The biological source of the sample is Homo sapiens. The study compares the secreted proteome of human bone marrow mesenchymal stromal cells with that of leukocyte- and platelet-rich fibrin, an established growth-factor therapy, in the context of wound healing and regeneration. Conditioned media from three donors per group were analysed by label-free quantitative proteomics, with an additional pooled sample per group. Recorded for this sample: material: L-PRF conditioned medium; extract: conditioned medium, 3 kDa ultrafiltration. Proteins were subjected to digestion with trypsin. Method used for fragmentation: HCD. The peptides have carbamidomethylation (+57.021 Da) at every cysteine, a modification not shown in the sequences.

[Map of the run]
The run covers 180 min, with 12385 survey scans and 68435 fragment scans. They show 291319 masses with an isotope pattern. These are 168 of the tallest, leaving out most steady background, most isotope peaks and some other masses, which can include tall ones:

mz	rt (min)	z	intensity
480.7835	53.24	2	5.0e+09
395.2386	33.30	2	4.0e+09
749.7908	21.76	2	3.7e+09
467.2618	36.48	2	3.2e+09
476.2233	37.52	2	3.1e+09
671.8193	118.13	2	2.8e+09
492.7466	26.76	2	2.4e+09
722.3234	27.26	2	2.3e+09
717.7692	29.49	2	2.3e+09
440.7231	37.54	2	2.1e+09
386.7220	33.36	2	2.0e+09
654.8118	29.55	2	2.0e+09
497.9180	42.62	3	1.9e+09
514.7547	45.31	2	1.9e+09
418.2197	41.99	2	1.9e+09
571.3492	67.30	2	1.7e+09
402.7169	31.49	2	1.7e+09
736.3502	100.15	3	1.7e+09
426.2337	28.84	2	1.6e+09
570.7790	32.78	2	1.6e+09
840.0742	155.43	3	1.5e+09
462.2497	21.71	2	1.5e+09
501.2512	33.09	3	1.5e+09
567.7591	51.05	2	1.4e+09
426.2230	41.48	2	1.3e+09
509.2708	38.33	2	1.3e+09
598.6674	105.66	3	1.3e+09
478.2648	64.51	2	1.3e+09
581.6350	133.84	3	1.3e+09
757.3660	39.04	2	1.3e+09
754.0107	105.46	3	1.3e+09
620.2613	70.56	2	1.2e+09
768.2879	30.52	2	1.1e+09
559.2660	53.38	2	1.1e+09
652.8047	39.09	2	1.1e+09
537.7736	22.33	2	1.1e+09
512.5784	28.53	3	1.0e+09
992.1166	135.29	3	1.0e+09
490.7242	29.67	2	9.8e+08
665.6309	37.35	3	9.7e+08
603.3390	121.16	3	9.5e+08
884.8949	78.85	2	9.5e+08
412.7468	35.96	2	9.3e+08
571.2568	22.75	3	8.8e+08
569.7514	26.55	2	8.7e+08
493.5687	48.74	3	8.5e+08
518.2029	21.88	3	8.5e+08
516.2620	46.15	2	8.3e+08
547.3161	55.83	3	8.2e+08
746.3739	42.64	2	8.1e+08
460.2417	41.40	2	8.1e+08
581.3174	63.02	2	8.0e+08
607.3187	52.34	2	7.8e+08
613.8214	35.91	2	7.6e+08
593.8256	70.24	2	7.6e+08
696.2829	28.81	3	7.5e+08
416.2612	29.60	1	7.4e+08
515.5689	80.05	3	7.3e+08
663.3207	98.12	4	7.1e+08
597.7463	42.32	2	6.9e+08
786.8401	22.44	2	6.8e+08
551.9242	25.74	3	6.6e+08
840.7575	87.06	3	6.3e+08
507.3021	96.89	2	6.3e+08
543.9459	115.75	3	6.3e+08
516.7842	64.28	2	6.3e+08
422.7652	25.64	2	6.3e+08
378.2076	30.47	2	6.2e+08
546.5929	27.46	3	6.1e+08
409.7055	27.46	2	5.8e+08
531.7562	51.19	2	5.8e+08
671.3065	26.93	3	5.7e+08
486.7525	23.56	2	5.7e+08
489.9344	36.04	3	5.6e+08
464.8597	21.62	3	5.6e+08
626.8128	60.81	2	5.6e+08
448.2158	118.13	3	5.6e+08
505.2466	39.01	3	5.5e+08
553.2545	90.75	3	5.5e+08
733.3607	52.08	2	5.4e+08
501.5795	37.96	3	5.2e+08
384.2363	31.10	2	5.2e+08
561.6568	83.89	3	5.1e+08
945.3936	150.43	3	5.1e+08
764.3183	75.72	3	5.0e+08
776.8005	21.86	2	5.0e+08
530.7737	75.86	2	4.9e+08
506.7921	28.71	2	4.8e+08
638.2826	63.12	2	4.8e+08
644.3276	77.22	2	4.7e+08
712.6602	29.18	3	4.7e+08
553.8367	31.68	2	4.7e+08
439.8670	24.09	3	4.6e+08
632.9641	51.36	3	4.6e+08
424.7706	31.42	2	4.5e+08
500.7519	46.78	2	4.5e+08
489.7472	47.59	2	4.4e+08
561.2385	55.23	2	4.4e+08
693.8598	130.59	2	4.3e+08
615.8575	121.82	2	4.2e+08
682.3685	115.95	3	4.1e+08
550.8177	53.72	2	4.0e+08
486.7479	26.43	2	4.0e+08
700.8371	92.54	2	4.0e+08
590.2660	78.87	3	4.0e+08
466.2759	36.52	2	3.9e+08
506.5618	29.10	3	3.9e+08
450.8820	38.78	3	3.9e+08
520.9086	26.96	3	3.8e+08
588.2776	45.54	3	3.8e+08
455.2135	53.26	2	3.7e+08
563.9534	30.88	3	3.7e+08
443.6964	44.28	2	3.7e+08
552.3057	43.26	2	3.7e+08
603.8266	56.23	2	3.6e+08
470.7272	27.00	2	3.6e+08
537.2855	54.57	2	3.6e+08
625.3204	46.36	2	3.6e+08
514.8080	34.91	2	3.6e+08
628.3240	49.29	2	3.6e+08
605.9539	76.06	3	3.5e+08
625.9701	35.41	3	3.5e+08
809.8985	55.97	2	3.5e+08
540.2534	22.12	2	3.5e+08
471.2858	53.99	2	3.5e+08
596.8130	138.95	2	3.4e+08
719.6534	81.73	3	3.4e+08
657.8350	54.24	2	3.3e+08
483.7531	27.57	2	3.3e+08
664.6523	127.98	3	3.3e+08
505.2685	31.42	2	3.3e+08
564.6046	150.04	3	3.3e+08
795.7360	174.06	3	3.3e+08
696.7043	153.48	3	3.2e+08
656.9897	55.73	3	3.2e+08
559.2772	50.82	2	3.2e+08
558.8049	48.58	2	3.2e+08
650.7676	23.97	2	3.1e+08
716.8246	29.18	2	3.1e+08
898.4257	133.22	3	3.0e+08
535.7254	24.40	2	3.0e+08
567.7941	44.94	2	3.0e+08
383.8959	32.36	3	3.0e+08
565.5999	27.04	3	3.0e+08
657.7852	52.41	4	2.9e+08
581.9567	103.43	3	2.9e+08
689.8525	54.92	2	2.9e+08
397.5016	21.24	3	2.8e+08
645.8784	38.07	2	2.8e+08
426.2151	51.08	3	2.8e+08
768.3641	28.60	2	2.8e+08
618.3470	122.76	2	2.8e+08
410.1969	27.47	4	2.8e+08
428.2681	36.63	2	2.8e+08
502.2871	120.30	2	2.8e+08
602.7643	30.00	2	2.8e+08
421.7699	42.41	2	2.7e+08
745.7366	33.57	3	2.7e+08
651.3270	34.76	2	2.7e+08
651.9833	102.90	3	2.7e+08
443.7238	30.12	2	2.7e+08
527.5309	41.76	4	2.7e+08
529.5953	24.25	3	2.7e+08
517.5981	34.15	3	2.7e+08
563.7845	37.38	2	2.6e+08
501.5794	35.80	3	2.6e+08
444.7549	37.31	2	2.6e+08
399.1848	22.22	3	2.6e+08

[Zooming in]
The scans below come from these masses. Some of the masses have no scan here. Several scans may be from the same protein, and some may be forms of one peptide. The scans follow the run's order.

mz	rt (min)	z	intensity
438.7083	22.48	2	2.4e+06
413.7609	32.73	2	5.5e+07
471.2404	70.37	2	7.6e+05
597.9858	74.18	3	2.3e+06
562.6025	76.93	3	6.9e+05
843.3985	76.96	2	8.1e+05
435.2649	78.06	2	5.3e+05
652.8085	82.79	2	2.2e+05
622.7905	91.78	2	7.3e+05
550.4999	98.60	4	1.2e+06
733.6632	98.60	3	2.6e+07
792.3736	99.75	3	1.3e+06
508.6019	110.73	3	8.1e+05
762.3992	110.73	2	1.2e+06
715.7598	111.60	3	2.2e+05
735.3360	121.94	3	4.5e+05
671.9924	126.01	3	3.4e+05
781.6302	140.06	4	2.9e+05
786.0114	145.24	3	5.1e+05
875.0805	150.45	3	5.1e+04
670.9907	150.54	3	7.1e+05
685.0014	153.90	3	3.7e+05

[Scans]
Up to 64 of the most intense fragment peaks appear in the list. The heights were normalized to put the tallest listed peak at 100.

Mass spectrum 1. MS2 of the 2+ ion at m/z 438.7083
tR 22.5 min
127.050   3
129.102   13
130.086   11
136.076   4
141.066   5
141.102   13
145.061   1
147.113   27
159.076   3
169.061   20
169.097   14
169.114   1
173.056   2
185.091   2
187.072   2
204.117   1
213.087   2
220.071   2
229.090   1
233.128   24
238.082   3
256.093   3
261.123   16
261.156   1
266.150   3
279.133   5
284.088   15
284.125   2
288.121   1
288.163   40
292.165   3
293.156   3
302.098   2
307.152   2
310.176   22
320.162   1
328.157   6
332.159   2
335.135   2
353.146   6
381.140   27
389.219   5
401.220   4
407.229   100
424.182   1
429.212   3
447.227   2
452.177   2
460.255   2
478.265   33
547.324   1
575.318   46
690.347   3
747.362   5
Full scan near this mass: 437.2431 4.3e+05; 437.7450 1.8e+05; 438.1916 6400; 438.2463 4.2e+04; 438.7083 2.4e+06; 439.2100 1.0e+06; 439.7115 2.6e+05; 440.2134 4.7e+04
Rank 1: EGDPAPYK [99%]
Protein: Platelet glycoprotein VI (GP6, Q9HCN6)
Peak annotations: 147.113 = y1 +K | 310.176 = y2 +Y | 407.229 = y3 +P | 478.265 = y4 +A | 575.318 = y5 +P | 288.163 = y5(2+) | 690.347 = y6 +D | 747.362 = y7 +G | 187.072 = b2 +EG | 302.098 = b3 +D | 129.102 = y1-H2O | 130.086 = y1-NH3 | 292.165 = y2-H2O | 389.219 = y3-H2O | 460.255 = y4-H2O | 169.061 = b2-H2O | 284.088 = b3-H2O | 381.140 = b4-H2O | 452.177 = b5-H2O | 159.076 = a2 | 141.102 = internal-PA-CO | 145.061 = internal-GD-CO | 169.097 = internal-PA | 173.056 = internal-GD | 185.091 = internal-DP-CO | 213.087 = internal-DP | 233.128 = internal-PY-CO | 261.123 = internal-PY | 266.150 = internal-PAP | 284.125 = internal-DPA | 332.159 = internal-APY | 429.212 = internal-PAPY | 136.076 = immonium Y

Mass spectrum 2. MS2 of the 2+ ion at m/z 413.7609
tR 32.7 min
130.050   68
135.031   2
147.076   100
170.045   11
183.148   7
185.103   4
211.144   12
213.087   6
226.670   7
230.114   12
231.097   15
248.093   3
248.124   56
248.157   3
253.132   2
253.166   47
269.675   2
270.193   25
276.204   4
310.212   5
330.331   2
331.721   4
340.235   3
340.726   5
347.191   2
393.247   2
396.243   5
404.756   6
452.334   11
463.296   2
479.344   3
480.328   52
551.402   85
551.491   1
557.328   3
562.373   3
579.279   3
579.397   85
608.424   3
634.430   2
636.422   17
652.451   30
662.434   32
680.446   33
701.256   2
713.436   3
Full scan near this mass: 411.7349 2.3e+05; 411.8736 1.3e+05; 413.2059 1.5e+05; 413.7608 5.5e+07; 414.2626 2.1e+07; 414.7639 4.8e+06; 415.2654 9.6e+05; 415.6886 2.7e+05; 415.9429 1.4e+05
Rank 1: IRPLVTQ [99%]
Protein: Fibrinogen alpha chain (FGA, P02671)
Peak annotations: 147.076 = y1 +Q | 248.124 = y2 +T | 347.191 = y3 +V | 557.328 = y5 +PL | 713.436 = y6 +R | 270.193 = b2 +IR | 480.328 = b4 +PL | 579.397 = b5 +V | 680.446 = b6 +T | 340.726 = b6(2+) | 130.050 = y1-NH3 | 230.114 = y2-H2O | 231.097 = y2-NH3 | 253.166 = b2-NH3 | 562.373 = b5-NH3 | 662.434 = b6-H2O | 331.721 = b6-H2O(2+) | 452.334 = a4 | 551.402 = a5 | 652.451 = a6 | 404.756 = precursor-H2O(2+) | 183.148 = internal-PL-CO | 211.144 = internal-PL | 310.212 = internal-PLV

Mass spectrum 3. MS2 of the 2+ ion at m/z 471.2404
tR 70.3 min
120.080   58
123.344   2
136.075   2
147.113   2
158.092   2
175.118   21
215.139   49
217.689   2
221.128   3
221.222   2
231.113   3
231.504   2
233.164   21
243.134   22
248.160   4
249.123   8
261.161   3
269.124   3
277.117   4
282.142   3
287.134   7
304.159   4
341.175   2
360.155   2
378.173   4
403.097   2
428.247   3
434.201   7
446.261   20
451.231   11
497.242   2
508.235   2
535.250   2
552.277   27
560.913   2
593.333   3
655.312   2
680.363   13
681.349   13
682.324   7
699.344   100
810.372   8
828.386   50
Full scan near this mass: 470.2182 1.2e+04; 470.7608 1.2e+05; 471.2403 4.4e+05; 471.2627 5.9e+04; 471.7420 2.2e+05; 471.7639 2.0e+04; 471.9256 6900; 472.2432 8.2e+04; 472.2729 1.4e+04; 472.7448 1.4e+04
Rank 1: IEFTFER [99%]
Protein: AP-1 complex subunit gamma-1 (AP1G1, O43747)
Peak annotations: 175.118 = y1 +R | 304.159 = y2 +E | 451.231 = y3 +F | 552.277 = y4 +T | 699.344 = y5 +F | 828.386 = y6 +E | 243.134 = b2 +IE | 158.092 = y1-NH3 | 287.134 = y2-NH3 | 434.201 = y3-NH3 | 535.250 = y4-NH3 | 682.324 = y5-NH3 | 341.175 = y5-H2O(2+) | 810.372 = y6-H2O | 215.139 = a2 | 221.128 = internal-FT-CO | 231.113 = internal-FT-H2O | 249.123 = internal-FT | 277.117 = internal-EF | 120.080 = immonium F

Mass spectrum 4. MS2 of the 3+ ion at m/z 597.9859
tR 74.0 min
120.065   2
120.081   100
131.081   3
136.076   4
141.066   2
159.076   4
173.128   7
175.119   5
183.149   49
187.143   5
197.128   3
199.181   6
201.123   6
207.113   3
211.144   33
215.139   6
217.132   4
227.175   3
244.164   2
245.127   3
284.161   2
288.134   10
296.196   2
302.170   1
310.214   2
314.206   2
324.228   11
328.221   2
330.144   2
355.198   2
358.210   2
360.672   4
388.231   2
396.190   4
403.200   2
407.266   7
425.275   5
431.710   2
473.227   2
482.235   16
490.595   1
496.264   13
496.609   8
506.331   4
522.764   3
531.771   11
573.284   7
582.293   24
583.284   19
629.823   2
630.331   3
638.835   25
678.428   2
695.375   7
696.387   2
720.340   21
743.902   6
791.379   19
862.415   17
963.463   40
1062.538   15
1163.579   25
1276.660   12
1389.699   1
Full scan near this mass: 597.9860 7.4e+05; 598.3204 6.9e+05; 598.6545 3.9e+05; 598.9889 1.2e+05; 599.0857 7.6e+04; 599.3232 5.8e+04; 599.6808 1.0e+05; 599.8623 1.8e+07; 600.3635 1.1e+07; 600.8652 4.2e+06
Rank 1: ASFPIITVTAAHSGTYR [99%]
Protein: Platelet glycoprotein VI (GP6, Q9HCN6)
Peak annotations: 175.119 = y1 +R | 583.284 = y5 | 720.340 = y6 +H | 360.672 = y6(2+) | 791.379 = y7 +A | 396.190 = y7(2+) | 862.415 = y8 +A | 431.710 = y8(2+) | 963.463 = y9 +T | 482.235 = y9(2+) | 1062.538 = y10 +V | 531.771 = y10(2+) | 1163.579 = y11 +T | 582.293 = y11(2+) | 1276.660 = y12 +I | 638.835 = y12(2+) | 695.375 = y13(2+) +I | 743.902 = y14(2+) +P | 159.076 = b2 +AS | 403.200 = b4 +FP | 473.227 = y9-H2O(2+) | 522.764 = y10-H2O(2+) | 573.284 = y11-H2O(2+) | 629.823 = y12-H2O(2+) | 141.066 = b2-H2O | 288.134 = b3-H2O | 131.081 = a2 | 173.128 = internal-TV-CO | 183.149 = internal-PI-CO | 187.143 = internal-IT-CO | 197.128 = internal-IT-H2O | 199.181 = internal-II-CO | 201.123 = internal-TV | 211.144 = internal-PI | 215.139 = internal-IT | 217.132 = internal-FP-CO | 227.175 = internal-II | 245.127 = internal-FP | 284.161 = internal-TVT-H2O | 296.196 = internal-ITV-H2O | 302.170 = internal-TVT | 310.214 = internal-IIT-H2O | 314.206 = internal-ITV | 324.228 = internal-PII | 328.221 = internal-IIT | 358.210 = internal-FPI | 425.275 = internal-PIIT | 120.081 = immonium F | 136.076 = immonium Y

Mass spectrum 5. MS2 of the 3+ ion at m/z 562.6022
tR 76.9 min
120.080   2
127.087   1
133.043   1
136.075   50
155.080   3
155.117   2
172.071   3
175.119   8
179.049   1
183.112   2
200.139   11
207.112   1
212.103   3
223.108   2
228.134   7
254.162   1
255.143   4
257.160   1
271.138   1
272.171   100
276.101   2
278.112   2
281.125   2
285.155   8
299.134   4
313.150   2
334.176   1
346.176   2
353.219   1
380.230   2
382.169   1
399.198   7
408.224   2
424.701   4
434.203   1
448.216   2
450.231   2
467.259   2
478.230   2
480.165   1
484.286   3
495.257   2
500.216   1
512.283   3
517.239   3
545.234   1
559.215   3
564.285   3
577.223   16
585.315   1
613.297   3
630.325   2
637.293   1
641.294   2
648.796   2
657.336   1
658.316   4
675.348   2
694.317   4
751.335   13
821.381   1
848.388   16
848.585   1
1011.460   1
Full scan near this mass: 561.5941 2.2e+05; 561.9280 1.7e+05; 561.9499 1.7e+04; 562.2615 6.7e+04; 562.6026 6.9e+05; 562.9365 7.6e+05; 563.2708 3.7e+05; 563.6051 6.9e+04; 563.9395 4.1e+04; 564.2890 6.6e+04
Rank 1: NLNGIYYPGGSYDPR [98%]
Protein: Fibrinogen alpha chain (FGA, P02671)
Peak annotations: 175.119 = y1 +R | 272.171 = y2 +P | 637.293 = y5 +SYD | 694.317 = y6 +G | 751.335 = y7 +G | 848.388 = y8 +P | 424.701 = y8(2+) | 1011.460 = y9 +Y | 228.134 = b2 +NL | 399.198 = b4 +NG | 512.283 = b5 +I | 675.348 = b6 +Y | 254.162 = y2-H2O | 255.143 = y2-NH3 | 382.169 = b4-NH3 | 495.257 = b5-NH3 | 657.336 = b6-H2O | 658.316 = b6-NH3 | 821.381 = b7-NH3 | 200.139 = a2 | 484.286 = a5 | 127.087 = internal-PG-CO | 155.080 = internal-PG | 172.071 = internal-NG | 212.103 = internal-PGG | 285.155 = internal-LNG | 299.134 = internal-PGGS | 334.176 = internal-GIY | 448.216 = internal-NGIY | 577.223 = internal-PGGSYD | 136.075 = immonium Y

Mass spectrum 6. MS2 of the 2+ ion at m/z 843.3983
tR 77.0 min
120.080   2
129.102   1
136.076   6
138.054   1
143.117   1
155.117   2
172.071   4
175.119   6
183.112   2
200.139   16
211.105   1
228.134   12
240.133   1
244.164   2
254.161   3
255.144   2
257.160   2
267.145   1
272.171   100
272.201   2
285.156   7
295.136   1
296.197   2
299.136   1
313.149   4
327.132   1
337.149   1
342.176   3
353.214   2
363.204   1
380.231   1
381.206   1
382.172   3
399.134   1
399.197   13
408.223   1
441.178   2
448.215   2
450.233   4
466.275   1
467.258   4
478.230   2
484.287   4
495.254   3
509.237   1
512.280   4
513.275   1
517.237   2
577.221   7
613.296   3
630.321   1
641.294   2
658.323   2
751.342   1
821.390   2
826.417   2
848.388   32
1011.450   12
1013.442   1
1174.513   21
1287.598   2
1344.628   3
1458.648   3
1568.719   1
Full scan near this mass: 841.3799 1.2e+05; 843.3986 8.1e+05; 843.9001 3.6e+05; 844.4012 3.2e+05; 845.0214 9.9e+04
Same neutral mass as scan 5, in a different charge state and at about the same time. The peaks in common include scan 5's b2, b4, b5, y1, y2, y7, y8 and y9.
Rank 1: NLNGIYYPGGSYDPR [99%]
Protein: Fibrinogen alpha chain (FGA, P02671)
Peak annotations: 175.119 = y1 +R | 272.171 = y2 +P | 751.342 = y7 | 848.388 = y8 +P | 1011.450 = y9 +Y | 1174.513 = y10 +Y | 1287.598 = y11 +I | 1344.628 = y12 +G | 228.134 = b2 +NL | 342.176 = b3 +N | 399.197 = b4 +G | 512.280 = b5 +I | 254.161 = y2-H2O | 255.144 = y2-NH3 | 211.105 = b2-NH3 | 382.172 = b4-NH3 | 495.254 = b5-NH3 | 658.323 = b6-NH3 | 200.139 = a2 | 484.287 = a5 | 172.071 = internal-NG | 285.156 = internal-LNG | 299.136 = internal-PGGS | 327.132 = internal-YY | 448.215 = internal-NGIY | 577.221 = internal-PGGSYD | 136.076 = immonium Y

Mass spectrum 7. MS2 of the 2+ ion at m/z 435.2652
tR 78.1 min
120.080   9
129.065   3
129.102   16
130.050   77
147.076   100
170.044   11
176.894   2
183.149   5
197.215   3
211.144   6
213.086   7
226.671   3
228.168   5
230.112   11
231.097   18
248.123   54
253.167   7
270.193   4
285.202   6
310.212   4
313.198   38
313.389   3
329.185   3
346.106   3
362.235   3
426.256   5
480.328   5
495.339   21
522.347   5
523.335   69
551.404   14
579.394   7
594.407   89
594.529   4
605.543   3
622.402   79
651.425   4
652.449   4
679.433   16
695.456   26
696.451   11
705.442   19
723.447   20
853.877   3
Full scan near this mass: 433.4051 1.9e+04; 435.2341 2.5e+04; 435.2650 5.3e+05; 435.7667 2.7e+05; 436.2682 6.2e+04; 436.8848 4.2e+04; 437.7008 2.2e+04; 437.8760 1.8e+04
Relative to scan 2, the neutral mass is about 43.01 Da heavier. Shared peaks include scan 2's y1 and y2. Shifted by that mass: that scan's b2 to 313.198, b4 to 523.335, b5 to 622.402, b6 to 723.447.
Rank 1: (+43.01)-IRPLVTQ [65%]
Protein: Fibrinogen alpha chain (FGA, P02671), if the peptide is right
Peak annotations: 147.076 = y1 +Q | 248.123 = y2 +T | 313.198 = b2 +(+43.01)-IR | 523.335 = b4 +PL | 622.402 = b5 +V | 723.447 = b6 +T | 129.065 = y1-H2O | 130.050 = y1-NH3 | 230.112 = y2-H2O | 231.097 = y2-NH3 | 329.185 = y3-H2O | 253.167 = b4-H2O(2+) | 705.442 = b6-H2O | 129.102 = a1 | 285.202 = a2 | 495.339 = a4 | 594.407 = a5 | 695.456 = a6 | 426.256 = precursor-H2O(2+) | 183.149 = internal-PL-CO | 211.144 = internal-PL | 310.212 = internal-PLV

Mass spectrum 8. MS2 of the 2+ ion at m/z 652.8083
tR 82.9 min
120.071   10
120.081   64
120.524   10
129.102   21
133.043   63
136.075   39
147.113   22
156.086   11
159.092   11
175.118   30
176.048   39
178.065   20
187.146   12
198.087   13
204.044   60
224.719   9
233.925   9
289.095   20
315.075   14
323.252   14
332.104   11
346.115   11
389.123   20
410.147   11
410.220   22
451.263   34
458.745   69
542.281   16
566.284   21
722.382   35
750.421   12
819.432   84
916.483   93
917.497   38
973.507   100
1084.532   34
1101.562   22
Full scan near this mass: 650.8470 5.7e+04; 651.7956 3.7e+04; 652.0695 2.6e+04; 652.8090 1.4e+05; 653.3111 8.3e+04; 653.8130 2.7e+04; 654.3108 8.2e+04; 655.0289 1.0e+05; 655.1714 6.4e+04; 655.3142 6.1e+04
Rank 1: (+43.01)-CQGPPGVDLYR [90%]
Protein: Platelet glycoprotein VI (GP6, Q9HCN6)
Peak annotations: 175.118 = y1 +R | 451.263 = y3 +LY | 566.284 = y4 +D | 722.382 = y6 +GV | 819.432 = y7 +P | 410.220 = y7(2+) | 916.483 = y8 +P | 458.745 = y8(2+) | 973.507 = y9 +G | 1101.562 = y10 +Q | 204.044 = b1 +(+43.01)-C | 332.104 = b2 +Q | 389.123 = b3 +G | 1084.532 = y10-NH3 | 542.281 = y10-H2O(2+) | 315.075 = b2-NH3 | 176.048 = a1 | 133.043 = immonium C(cam) | 136.075 = immonium Y

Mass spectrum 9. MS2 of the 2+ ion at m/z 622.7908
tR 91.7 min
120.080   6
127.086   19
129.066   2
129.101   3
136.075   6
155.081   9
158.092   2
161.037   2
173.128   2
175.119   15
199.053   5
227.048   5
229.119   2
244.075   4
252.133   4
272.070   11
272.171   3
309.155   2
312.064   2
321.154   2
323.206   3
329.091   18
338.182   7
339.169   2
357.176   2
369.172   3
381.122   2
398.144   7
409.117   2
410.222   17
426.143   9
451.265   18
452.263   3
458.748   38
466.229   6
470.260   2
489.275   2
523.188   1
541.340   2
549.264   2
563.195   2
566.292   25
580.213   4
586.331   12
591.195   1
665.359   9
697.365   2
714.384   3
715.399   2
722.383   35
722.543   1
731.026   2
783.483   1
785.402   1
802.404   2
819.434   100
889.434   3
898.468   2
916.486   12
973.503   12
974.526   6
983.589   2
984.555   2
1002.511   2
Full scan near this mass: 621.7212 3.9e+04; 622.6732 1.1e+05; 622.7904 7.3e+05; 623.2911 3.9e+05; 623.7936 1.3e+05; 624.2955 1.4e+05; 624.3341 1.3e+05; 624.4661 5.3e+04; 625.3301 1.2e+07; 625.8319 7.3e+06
Compared with scan 8, the neutral mass is about 60.04 Da lighter. Recurring here: that scan's y3, y4, y6, y7, y7(2+), y8, y8(2+) and y9. Moved by the same mass: that scan's b2 to 272.070, b3 to 329.091.
Rank 1: CQ(-17.03)GPPGVDLYR [90%]
Protein: Platelet glycoprotein VI (GP6, Q9HCN6)
Peak annotations: 175.119 = y1 +R | 338.182 = y2 +Y | 451.265 = y3 +L | 566.292 = y4 +D | 665.359 = y5 +V | 722.383 = y6 +G | 819.434 = y7 +P | 410.222 = y7(2+) | 916.486 = y8 +P | 458.748 = y8(2+) | 973.503 = y9 +G | 272.070 = b2 +CQ(-17.03) | 329.091 = b3 +G | 426.143 = b4 +P | 580.213 = b6 +PG | 158.092 = y1-NH3 | 321.154 = y2-NH3 | 549.264 = y4-NH3 | 802.404 = y7-NH3 | 898.468 = y8-H2O | 312.064 = b3-NH3 | 409.117 = b4-NH3 | 563.195 = b6-NH3 | 244.075 = a2 | 127.086 = internal-GP-CO | 155.081 = internal-GP | 229.119 = internal-DL | 252.133 = internal-GPP | 309.155 = internal-GPPG | 466.229 = internal-PPGVD | 136.075 = immonium Y

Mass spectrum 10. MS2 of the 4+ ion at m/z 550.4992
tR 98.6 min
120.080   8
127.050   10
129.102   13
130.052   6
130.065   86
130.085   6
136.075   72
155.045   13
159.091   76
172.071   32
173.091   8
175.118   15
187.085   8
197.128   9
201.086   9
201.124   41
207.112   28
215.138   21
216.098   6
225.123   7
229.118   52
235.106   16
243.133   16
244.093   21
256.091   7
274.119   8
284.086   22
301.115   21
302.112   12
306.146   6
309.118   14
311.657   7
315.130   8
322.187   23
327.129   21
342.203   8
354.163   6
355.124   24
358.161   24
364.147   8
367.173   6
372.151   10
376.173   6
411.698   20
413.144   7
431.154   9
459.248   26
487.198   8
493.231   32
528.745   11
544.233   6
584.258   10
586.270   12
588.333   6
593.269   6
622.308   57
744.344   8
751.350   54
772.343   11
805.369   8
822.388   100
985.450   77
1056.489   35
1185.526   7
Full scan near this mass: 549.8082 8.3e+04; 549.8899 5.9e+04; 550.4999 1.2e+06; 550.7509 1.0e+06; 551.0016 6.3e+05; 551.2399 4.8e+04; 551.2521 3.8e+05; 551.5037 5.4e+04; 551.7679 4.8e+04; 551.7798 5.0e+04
Rank 1: VELEDWAGNEAYAEYHFR [99%]
Protein: Fibrinogen alpha chain (FGA, P02671)
Peak annotations: 175.118 = y1 +R | 322.187 = y2 +F | 459.248 = y3 +H | 622.308 = y4 +Y | 311.657 = y4(2+) | 751.350 = y5 +E | 822.388 = y6 +A | 411.698 = y6(2+) | 985.450 = y7 +Y | 493.231 = y7(2+) | 1056.489 = y8 +A | 528.745 = y8(2+) | 1185.526 = y9 +E | 593.269 = y9(2+) | 229.118 = b2 +VE | 342.203 = b3 +L | 586.270 = b5 +ED | 772.343 = b6 +W | 367.173 = y5-H2O(2+) | 805.369 = y6-NH3 | 584.258 = y9-H2O(2+) | 201.124 = a2 | 172.071 = internal-GN | 173.091 = internal-EA-CO | 201.086 = internal-EA | 207.112 = internal-AY-CO | 215.138 = internal-EL-CO | 216.098 = internal-NE-CO | 225.123 = internal-EL-H2O | 235.106 = internal-AY | 243.133 = internal-EL | 244.093 = internal-NE | 274.119 = internal-DW-CO | 301.115 = internal-GNE | 302.112 = internal-DW | 306.146 = internal-AYA | 315.130 = internal-NEA | 358.161 = internal-LED | 364.147 = internal-EAY | 372.151 = internal-AGNE | 413.144 = internal-EDW-H2O | 431.154 = internal-EDW | 120.080 = immonium F | 136.075 = immonium Y | 159.091 = immonium W

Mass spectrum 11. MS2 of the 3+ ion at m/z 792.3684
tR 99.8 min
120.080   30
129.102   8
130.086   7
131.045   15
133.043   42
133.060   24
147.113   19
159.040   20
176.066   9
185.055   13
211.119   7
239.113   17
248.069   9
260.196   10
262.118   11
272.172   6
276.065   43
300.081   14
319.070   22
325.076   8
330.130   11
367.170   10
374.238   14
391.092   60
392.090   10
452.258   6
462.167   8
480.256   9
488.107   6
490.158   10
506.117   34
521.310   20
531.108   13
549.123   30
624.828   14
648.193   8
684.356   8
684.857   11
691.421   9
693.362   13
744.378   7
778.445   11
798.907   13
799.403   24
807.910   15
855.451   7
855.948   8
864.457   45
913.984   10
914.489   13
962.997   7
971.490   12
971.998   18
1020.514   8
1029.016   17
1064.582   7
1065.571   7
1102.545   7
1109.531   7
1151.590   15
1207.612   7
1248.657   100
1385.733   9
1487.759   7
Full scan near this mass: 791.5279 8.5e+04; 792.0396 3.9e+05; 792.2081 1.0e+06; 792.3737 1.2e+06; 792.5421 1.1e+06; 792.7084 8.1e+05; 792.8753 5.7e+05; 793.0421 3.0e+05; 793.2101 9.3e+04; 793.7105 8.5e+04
Rank 1: (+43.01)-DCDDVLQTHPSGTQSGIFNIK [80%]
Protein: Fibrinogen alpha chain (FGA, P02671), if the peptide is right
Peak annotations: 147.113 = y1 +K | 260.196 = y2 +I | 374.238 = y3 +N | 521.310 = y4 +F | 691.421 = y6 +GI | 778.445 = y7 +S | 1064.582 = y10 +GTQ | 1151.590 = y11 +S | 1248.657 = y12 +P | 624.828 = y12(2+) | 1385.733 = y13 +H | 693.362 = y13(2+) | 807.910 = y15(2+) +QT | 864.457 = y16(2+) +L | 913.984 = y17(2+) +V | 971.490 = y18(2+) +D | 1029.016 = y19(2+) +D | 159.040 = b1 +(+43.01)-D | 319.070 = b2 +C | 549.123 = b4 +DD | 648.193 = b5 +V | 129.102 = y1-H2O | 130.086 = y1-NH3 | 684.356 = y13-H2O(2+) | 684.857 = y13-NH3(2+) | 798.907 = y15-H2O(2+) | 799.403 = y15-NH3(2+) | 855.451 = y16-H2O(2+) | 855.948 = y16-NH3(2+) | 962.997 = y18-NH3(2+) | 1020.514 = y19-NH3(2+) | 531.108 = b4-H2O | 131.045 = a1 | 211.119 = internal-TH-CO | 239.113 = internal-TH | 248.069 = internal-CD-CO | 262.118 = internal-FN | 276.065 = internal-CD | 330.130 = internal-DDV | 367.170 = internal-QTH | 391.092 = internal-CDD | 480.256 = internal-LQTH | 490.158 = internal-CDDV | 120.080 = immonium F | 133.043 = immonium C(cam) | 914.489 = y17(2+) isotope | 971.998 = y18(2+) isotope

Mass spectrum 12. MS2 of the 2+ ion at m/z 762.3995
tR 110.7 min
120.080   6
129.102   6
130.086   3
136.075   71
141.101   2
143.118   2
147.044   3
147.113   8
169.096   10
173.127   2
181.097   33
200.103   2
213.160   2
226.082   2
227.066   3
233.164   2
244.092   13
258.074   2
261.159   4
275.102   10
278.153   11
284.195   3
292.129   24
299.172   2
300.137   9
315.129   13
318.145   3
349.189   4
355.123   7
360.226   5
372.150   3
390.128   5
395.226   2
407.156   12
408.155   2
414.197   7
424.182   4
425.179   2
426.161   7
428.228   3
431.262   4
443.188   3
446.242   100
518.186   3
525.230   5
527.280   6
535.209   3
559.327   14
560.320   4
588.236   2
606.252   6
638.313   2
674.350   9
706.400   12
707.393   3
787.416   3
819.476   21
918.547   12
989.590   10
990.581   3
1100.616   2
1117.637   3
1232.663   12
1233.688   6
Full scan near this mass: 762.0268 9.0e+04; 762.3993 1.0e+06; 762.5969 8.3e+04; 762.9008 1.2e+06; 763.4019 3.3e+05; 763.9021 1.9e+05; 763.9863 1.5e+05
Rank 1: YQDQAVLFIPAMK [99%]
Protein: Platelet glycoprotein VI (GP6, Q9HCN6)
Peak annotations: 147.113 = y1 +K | 278.153 = y2 +M | 349.189 = y3 +A | 446.242 = y4 +P | 559.327 = y5 +I | 706.400 = y6 +F | 819.476 = y7 +L | 918.547 = y8 +V | 989.590 = y9 +A | 1117.637 = y10 +Q | 1232.663 = y11 +D | 292.129 = b2 +YQ | 407.156 = b3 +D | 535.209 = b4 +Q | 606.252 = b5 +A | 129.102 = y1-H2O | 130.086 = y1-NH3 | 1100.616 = y10-NH3 | 275.102 = b2-NH3 | 390.128 = b3-NH3 | 518.186 = b4-NH3 | 588.236 = b5-H2O | 141.101 = internal-PA-CO | 169.096 = internal-PA | 200.103 = internal-QA | 213.160 = internal-VL | 233.164 = internal-LF-CO | 244.092 = internal-QD | 261.159 = internal-LF | 284.195 = internal-AVL | 299.172 = internal-QAV | 300.137 = internal-PAM | 315.129 = internal-DQA | 360.226 = internal-VLF | 372.150 = internal-QDQ | 414.197 = internal-DQAV | 431.262 = internal-AVLF | 443.188 = internal-QDQA | 120.080 = immonium F | 136.075 = immonium Y

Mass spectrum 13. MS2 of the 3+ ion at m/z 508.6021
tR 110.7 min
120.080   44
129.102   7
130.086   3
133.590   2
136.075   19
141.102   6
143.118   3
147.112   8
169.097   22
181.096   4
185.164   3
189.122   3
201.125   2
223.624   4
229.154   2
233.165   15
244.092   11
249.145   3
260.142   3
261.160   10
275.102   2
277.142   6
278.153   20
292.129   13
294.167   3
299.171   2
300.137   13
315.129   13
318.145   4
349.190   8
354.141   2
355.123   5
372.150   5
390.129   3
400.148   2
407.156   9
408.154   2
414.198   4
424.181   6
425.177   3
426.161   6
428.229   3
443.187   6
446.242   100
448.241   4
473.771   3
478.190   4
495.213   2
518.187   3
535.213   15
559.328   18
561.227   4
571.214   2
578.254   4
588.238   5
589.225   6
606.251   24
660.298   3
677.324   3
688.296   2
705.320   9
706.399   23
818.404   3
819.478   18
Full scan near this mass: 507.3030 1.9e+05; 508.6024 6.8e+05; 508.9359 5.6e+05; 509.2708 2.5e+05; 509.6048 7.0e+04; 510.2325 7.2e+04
Same neutral mass as scan 12, in a different charge state and at about the same time. The peaks in common include scan 12's b5, y1, y2, y3, y4, y5, y6 and y7.
Rank 1: YQDQAVLFIPAMK [99%]
Protein: Platelet glycoprotein VI (GP6, Q9HCN6)
Peak annotations: 147.112 = y1 +K | 278.153 = y2 +M | 349.190 = y3 +A | 446.242 = y4 +P | 223.624 = y4(2+) | 559.328 = y5 +I | 706.399 = y6 +F | 819.478 = y7 +L | 292.129 = b2 +YQ | 407.156 = b3 +D | 535.213 = b4 +Q | 606.251 = b5 +A | 705.320 = b6 +V | 818.404 = b7 +L | 129.102 = y1-H2O | 130.086 = y1-NH3 | 260.142 = y2-H2O | 428.229 = y4-H2O | 275.102 = b2-NH3 | 390.129 = b3-NH3 | 518.187 = b4-NH3 | 588.238 = b5-H2O | 589.225 = b5-NH3 | 688.296 = b6-NH3 | 578.254 = a5 | 677.324 = a6 | 141.102 = internal-PA-CO | 169.097 = internal-PA | 233.165 = internal-LF-CO | 244.092 = internal-QD | 261.160 = internal-LF | 299.171 = internal-QAV | 300.137 = internal-PAM | 315.129 = internal-DQA | 372.150 = internal-QDQ | 414.198 = internal-DQAV | 443.187 = internal-QDQA | 120.080 = immonium F | 136.075 = immonium Y

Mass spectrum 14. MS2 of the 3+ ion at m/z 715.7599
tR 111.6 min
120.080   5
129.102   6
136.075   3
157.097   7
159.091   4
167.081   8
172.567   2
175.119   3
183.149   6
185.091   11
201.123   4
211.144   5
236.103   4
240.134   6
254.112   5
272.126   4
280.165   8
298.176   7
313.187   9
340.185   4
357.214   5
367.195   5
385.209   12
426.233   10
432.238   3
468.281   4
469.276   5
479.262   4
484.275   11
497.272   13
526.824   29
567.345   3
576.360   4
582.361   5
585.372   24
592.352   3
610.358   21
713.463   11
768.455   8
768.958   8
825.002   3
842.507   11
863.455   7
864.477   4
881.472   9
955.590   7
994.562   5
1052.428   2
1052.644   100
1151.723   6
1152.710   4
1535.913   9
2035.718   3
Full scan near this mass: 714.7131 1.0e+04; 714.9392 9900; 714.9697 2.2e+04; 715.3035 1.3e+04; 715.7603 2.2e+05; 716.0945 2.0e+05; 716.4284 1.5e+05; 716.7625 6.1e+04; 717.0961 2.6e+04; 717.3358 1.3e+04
Rank 1: PSLQALPSSLVPLEKPVTLR [99%]
Protein: Platelet glycoprotein VI (GP6, Q9HCN6)
Peak annotations: 175.119 = y1 +R | 585.372 = y5 | 713.463 = y6 +K | 842.507 = y7 +E | 955.590 = y8 +L | 1052.644 = y9 +P | 526.824 = y9(2+) | 1151.723 = y10 +V | 576.360 = y10(2+) | 1535.913 = y14 | 768.455 = y14(2+) | 825.002 = y15(2+) +L | 185.091 = b2 +PS | 298.176 = b3 +L | 426.233 = b4 +Q | 497.272 = b5 +A | 610.358 = b6 +L | 881.472 = b9 +PSS | 994.562 = b10 +L | 167.081 = b2-H2O | 280.165 = b3-H2O | 479.262 = b5-H2O | 592.352 = b6-H2O | 863.455 = b9-H2O | 157.097 = a2 | 469.276 = a5 | 582.361 = a6 | 183.149 = internal-LP-CO | 201.123 = internal-SL | 211.144 = internal-LP | 254.112 = internal-PSS-H2O | 272.126 = internal-PSS | 313.187 = internal-LQA | 340.185 = internal-PLE | 385.209 = internal-LPSS | 468.281 = internal-PLEK | 484.275 = internal-PSSLV | 768.958 = y14(2+) isotope

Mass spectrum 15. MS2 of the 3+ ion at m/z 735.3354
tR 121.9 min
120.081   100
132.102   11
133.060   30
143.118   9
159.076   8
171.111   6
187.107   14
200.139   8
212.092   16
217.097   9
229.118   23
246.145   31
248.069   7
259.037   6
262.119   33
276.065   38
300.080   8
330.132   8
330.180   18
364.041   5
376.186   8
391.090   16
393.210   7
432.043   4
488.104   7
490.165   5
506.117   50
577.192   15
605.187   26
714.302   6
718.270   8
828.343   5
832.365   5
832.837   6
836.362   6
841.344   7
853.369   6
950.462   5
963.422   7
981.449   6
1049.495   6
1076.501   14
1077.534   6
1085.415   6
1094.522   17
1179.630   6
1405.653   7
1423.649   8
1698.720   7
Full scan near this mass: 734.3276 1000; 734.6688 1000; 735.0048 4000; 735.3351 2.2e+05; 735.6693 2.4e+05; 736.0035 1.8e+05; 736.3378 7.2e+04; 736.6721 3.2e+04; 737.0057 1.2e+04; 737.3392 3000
Rank 1: DCDDVLQTHPSGTQSGIFNI [90%]
Protein: Fibrinogen alpha chain (FGA, P02671)
Peak annotations: 132.102 = y1 +I | 246.145 = y2 +N | 393.210 = y3 +F | 276.065 = b2 +DC | 391.090 = b3 +D | 506.117 = b4 +D | 605.187 = b5 +V | 718.270 = b6 +L | 229.118 = y2-NH3 | 376.186 = y3-NH3 | 488.104 = b4-H2O | 841.344 = b16-NH3(2+) | 248.069 = a2 | 577.192 = a5 | 143.118 = internal-GI-CO | 159.076 = internal-GT | 171.111 = internal-GI | 262.119 = internal-FN | 120.081 = immonium F

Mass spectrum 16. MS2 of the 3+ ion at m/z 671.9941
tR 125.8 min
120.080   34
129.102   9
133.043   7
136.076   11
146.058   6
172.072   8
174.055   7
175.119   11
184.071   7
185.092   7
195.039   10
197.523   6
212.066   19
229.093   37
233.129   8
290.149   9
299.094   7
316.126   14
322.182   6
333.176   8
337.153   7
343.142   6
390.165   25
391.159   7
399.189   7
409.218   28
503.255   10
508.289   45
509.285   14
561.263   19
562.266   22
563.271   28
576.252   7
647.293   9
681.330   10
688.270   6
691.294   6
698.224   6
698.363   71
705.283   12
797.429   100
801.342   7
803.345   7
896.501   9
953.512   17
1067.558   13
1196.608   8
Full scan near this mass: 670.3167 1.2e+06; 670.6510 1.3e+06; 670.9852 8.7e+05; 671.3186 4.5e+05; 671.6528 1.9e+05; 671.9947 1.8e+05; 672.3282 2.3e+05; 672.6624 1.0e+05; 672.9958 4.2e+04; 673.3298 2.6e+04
Rank 1: NNSPYEIENGVVW(+3.99)VSFR [90%]
Protein: Fibrinogen alpha chain (FGA, P02671)
Peak annotations: 175.119 = y1 +R | 322.182 = y2 +F | 409.218 = y3 +S | 508.289 = y4 +V | 698.363 = y5 +W(+3.99) | 797.429 = y6 +V | 896.501 = y7 +V | 953.512 = y8 +G | 1067.558 = y9 +N | 1196.608 = y10 +E | 229.093 = b2 +NN | 316.126 = b3 +S | 705.283 = b6 +PYE | 681.330 = y5-NH3 | 212.066 = b2-NH3 | 299.094 = b3-NH3 | 801.342 = b7-NH3 | 172.072 = internal-NG | 185.092 = internal-SP | 290.149 = internal-VW(+3.99) | 390.165 = internal-PYE | 120.080 = immonium F | 136.076 = immonium Y

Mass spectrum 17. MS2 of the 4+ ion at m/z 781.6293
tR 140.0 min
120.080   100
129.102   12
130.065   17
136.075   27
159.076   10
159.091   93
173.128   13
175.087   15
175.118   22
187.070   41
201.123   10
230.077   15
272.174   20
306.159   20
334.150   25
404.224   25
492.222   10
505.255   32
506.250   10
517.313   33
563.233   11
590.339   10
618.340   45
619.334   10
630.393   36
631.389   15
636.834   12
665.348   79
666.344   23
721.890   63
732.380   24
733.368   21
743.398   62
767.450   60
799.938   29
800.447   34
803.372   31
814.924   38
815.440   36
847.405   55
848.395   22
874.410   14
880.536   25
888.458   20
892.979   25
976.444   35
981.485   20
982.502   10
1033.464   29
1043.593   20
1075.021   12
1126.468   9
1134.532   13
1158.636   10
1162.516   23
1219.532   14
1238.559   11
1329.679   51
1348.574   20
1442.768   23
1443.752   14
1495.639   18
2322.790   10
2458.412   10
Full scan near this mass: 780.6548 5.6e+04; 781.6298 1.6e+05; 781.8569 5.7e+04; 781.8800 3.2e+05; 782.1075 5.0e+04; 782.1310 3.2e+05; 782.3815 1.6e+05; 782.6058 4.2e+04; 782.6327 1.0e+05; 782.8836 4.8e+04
Rank 1: RGFGSLNDEGEGEFWLGNDYLHLLTQR [99%]
Protein: Fibrinogen alpha chain (FGA, P02671)
Peak annotations: 175.118 = y1 +R | 404.224 = y3 +TQ | 517.313 = y4 +L | 630.393 = y5 +L | 767.450 = y6 +H | 880.536 = y7 +L | 1043.593 = y8 +Y | 1158.636 = y9 +D | 636.834 = y10(2+) +N | 1329.679 = y11 +G | 665.348 = y11(2+) | 1442.768 = y12 +L | 721.890 = y12(2+) | 814.924 = y13(2+) +W | 888.458 = y14(2+) +F | 981.485 = y16(2+) +GE | 505.255 = b5 | 618.340 = b6 +L | 732.380 = b7 +N | 847.405 = b8 +D | 976.444 = b9 +E | 1033.464 = b10 +G | 1162.516 = b11 +E | 1219.532 = b12 +G | 1348.574 = b13 +E | 1495.639 = b14 +F | 1238.559 = b22-H2O(2+) | 590.339 = a6 | 159.076 = internal-EG-CO | 173.128 = internal-SL-CO | 187.070 = internal-EG | 201.123 = internal-SL | 230.077 = internal-ND | 120.080 = immonium F | 136.075 = immonium Y | 159.091 = immonium W

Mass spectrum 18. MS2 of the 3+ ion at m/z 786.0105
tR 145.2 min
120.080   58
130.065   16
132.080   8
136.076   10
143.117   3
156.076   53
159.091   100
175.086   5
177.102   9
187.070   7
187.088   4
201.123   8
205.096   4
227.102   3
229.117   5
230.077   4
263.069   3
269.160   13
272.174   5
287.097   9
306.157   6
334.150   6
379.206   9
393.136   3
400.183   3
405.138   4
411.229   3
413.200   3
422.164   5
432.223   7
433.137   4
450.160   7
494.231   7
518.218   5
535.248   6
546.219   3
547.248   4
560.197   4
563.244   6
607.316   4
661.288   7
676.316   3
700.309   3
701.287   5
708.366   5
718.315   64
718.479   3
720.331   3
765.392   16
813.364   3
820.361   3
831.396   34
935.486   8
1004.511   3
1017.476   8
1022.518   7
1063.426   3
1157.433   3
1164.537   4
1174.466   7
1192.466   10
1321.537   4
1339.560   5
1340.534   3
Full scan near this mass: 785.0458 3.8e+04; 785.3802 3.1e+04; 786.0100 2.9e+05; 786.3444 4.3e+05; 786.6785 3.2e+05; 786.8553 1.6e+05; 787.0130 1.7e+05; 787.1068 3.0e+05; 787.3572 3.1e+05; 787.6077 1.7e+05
Rank 1: GFGSLNDEGEGEFWLGNDYLH [99%]
Protein: Fibrinogen alpha chain (FGA, P02671)
Peak annotations: 156.076 = y1 +H | 269.160 = y2 +L | 432.223 = y3 +Y | 547.248 = y4 +D | 661.288 = y5 +N | 718.315 = y6 +G | 831.396 = y7 +L | 1017.476 = y8 +W | 1164.537 = y9 +F | 205.096 = b2 +GF | 1063.426 = b11 | 1192.466 = b12 +E | 1339.560 = b13 +F | 700.309 = y6-H2O | 701.287 = y6-NH3 | 187.088 = b2-H2O | 1174.466 = b12-H2O | 1321.537 = b13-H2O | 177.102 = a2 | 187.070 = internal-EG | 201.123 = internal-SL | 230.077 = internal-ND | 287.097 = internal-GND | 393.136 = internal-NDY | 400.183 = internal-LGND | 450.160 = internal-GNDY | 120.080 = immonium F | 136.076 = immonium Y | 159.091 = immonium W

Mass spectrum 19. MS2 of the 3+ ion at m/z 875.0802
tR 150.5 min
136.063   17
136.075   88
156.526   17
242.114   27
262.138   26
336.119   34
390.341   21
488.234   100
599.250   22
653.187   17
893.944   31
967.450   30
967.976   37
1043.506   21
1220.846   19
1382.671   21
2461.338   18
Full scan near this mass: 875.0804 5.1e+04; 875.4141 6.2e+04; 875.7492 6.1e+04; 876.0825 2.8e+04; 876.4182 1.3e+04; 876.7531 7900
Rank 1: YGDPGSLFGFSLAMHWQLQPEDK [90%]
Protein: Integrin alpha-6 (ITGA6, P23229)
Peak annotations: 262.138 = y2 +DK | 488.234 = y4 +PE | 1043.506 = y8 | 1382.671 = y11 +AMH | 893.944 = y15(2+) | 967.450 = y16(2+) +F | 336.119 = b3 +YGD | 242.114 = internal-PGS | 136.075 = immonium Y

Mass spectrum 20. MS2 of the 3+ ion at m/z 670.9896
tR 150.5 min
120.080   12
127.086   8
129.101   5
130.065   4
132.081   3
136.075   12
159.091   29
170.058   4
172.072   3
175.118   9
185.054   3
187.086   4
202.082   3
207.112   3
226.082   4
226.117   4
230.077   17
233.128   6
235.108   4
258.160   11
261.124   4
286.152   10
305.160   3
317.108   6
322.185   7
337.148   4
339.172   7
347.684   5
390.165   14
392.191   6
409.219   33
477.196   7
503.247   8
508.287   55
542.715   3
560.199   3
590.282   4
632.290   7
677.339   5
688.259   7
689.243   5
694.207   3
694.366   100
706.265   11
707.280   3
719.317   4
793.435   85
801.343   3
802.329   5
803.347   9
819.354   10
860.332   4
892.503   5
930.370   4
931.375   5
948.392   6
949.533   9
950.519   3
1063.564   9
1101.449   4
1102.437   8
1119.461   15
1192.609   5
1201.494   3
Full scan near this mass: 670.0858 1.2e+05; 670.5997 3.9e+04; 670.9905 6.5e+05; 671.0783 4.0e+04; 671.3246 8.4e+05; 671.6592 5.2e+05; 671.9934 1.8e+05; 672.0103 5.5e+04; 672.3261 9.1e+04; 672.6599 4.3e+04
Compared with scan 16, this peptide measures about 3.01 Da lighter. Shared peaks include scan 16's y1, y2, y3 and y4.
Rank 1: NN(+0.98)SPYEIENGVVWVSFR [70%]; else N(+0.98)NSPYEIENGVVWVSFR [30%]
Localization is not certain.
Protein: Fibrinogen alpha chain (FGA, P02671)
Peak annotations, assuming the first: 175.118 = y1 +R | 322.185 = y2 +F | 409.219 = y3 +S | 508.287 = y4 +V | 694.366 = y5 +W | 347.684 = y5(2+) | 793.435 = y6 +V | 892.503 = y7 +V | 949.533 = y8 +G | 1063.564 = y9 +N | 1192.609 = y10 +E | 230.077 = b2 +NN(+0.98) | 317.108 = b3 +S | 706.265 = b6 +PYE | 819.354 = b7 +I | 948.392 = b8 +E | 1119.461 = b10 +NG | 305.160 = y2-NH3 | 392.191 = y3-NH3 | 677.339 = y5-NH3 | 339.172 = y5-NH3(2+) | 560.199 = b5-NH3 | 688.259 = b6-H2O | 689.243 = b6-NH3 | 801.343 = b7-H2O | 802.329 = b7-NH3 | 931.375 = b8-NH3 | 1101.449 = b10-H2O | 1102.437 = b10-NH3 | 1201.494 = b11-NH3 | 202.082 = a2 | 172.072 = internal-NG | 207.112 = internal-SF-CO | 233.128 = internal-PY-CO | 235.108 = internal-SF | 261.124 = internal-PY | 390.165 = internal-PYE | 477.196 = internal-SPYE | 503.247 = internal-PYEI | 632.290 = internal-PYEIE | 120.080 = immonium F | 136.075 = immonium Y | 159.091 = immonium W

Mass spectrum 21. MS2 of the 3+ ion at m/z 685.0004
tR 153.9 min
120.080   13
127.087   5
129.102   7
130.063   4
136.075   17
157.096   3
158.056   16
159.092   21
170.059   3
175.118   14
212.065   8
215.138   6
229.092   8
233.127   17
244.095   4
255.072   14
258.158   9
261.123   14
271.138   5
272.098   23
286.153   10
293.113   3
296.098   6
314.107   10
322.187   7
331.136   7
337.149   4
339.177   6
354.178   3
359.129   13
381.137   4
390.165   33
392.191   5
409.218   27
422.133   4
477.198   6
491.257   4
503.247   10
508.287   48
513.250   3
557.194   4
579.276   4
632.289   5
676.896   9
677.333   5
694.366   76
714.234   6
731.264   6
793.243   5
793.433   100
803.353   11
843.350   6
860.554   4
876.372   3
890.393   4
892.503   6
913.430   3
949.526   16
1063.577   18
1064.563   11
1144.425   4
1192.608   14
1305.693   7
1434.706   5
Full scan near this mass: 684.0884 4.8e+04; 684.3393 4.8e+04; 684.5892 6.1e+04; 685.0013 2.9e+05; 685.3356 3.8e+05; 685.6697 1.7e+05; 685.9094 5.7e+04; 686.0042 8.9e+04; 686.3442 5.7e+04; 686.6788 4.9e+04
Relative to scan 16, this peptide measures about 39.02 Da heavier. Recurring here: scan 16's y1, y2, y3 and y4.
Rank 1: (+43.01)-NNSPYEIENGVVWVSFR [85%]
Protein: Fibrinogen alpha chain (FGA, P02671)
Peak annotations: 175.118 = y1 +R | 322.187 = y2 +F | 409.218 = y3 +S | 508.287 = y4 +V | 694.366 = y5 +W | 793.433 = y6 +V | 892.503 = y7 +V | 949.526 = y8 +G | 1192.608 = y10 +EN | 1305.693 = y11 +I | 158.056 = b1 +(+43.01)-N | 272.098 = b2 +N | 359.129 = b3 +S | 392.191 = y3-NH3 | 491.257 = y4-NH3 | 339.177 = y5-NH3(2+) | 255.072 = b2-NH3 | 731.264 = b6-NH3 | 130.063 = a1 | 331.136 = a3 | 129.102 = internal-GV-CO | 157.096 = internal-GV | 233.127 = internal-PY-CO | 258.158 = internal-VW-CO | 261.123 = internal-PY | 271.138 = internal-NGV | 286.153 = internal-VW | 293.113 = internal-YE | 390.165 = internal-PYE | 477.198 = internal-SPYE | 503.247 = internal-PYEI | 632.289 = internal-PYEIE | 120.080 = immonium F | 136.075 = immonium Y | 159.092 = immonium W

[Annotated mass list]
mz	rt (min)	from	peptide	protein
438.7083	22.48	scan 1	EGDPAPYK	GP6
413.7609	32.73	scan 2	IRPLVTQ	FGA
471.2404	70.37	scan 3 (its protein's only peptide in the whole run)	IEFTFER	AP1G1 (rests on one peptide)
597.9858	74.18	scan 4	ASFPIITVTAAHSGTYR	GP6
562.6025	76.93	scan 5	NLNGIYYPGGSYDPR	FGA
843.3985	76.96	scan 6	NLNGIYYPGGSYDPR	FGA
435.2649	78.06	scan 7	(+43.01)-IRPLVTQ (uncertain)	FGA, if the peptide is right
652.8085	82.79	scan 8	(+43.01)-CQGPPGVDLYR	GP6
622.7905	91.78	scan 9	CQ(-17.03)GPPGVDLYR	GP6
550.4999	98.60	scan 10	VELEDWAGNEAYAEYHFR	FGA
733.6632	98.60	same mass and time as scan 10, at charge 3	VELEDWAGNEAYAEYHFR	FGA
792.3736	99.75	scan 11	(+43.01)-DCDDVLQTHPSGTQSGIFNIK (uncertain)	FGA, if the peptide is right
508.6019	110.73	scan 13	YQDQAVLFIPAMK	GP6
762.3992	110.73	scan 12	YQDQAVLFIPAMK	GP6
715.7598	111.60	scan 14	PSLQALPSSLVPLEKPVTLR	GP6
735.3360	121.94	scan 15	DCDDVLQTHPSGTQSGIFNI	FGA
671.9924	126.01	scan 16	NNSPYEIENGVVW(+3.99)VSFR	FGA
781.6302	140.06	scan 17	RGFGSLNDEGEGEFWLGNDYLHLLTQR	FGA
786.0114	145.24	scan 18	GFGSLNDEGEGEFWLGNDYLH	FGA
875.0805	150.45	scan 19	YGDPGSLFGFSLAMHWQLQPEDK	ITGA6
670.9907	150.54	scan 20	NN(+0.98)SPYEIENGVVWVSFR (site uncertain)	FGA
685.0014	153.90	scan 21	(+43.01)-NNSPYEIENGVVWVSFR	FGA

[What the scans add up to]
- Scans 1, 4, 8, 9, 12, 13 and 14: 5 peptides of Platelet glycoprotein VI (GP6, Q9HCN6). These scans cover residues 28-58, 67-79, 148-155 and 163-179 of its 339 residues.
- Scans 2, 5, 6, 10, 15, 16, 17, 18, 20 and 21: 7 peptides of Fibrinogen alpha chain (FGA, P02671). These scans cover residues 631-650, 694-720, 726-743, 816-847 and 860-866 of its 866 residues. Scans 7 and 11 may belong here too.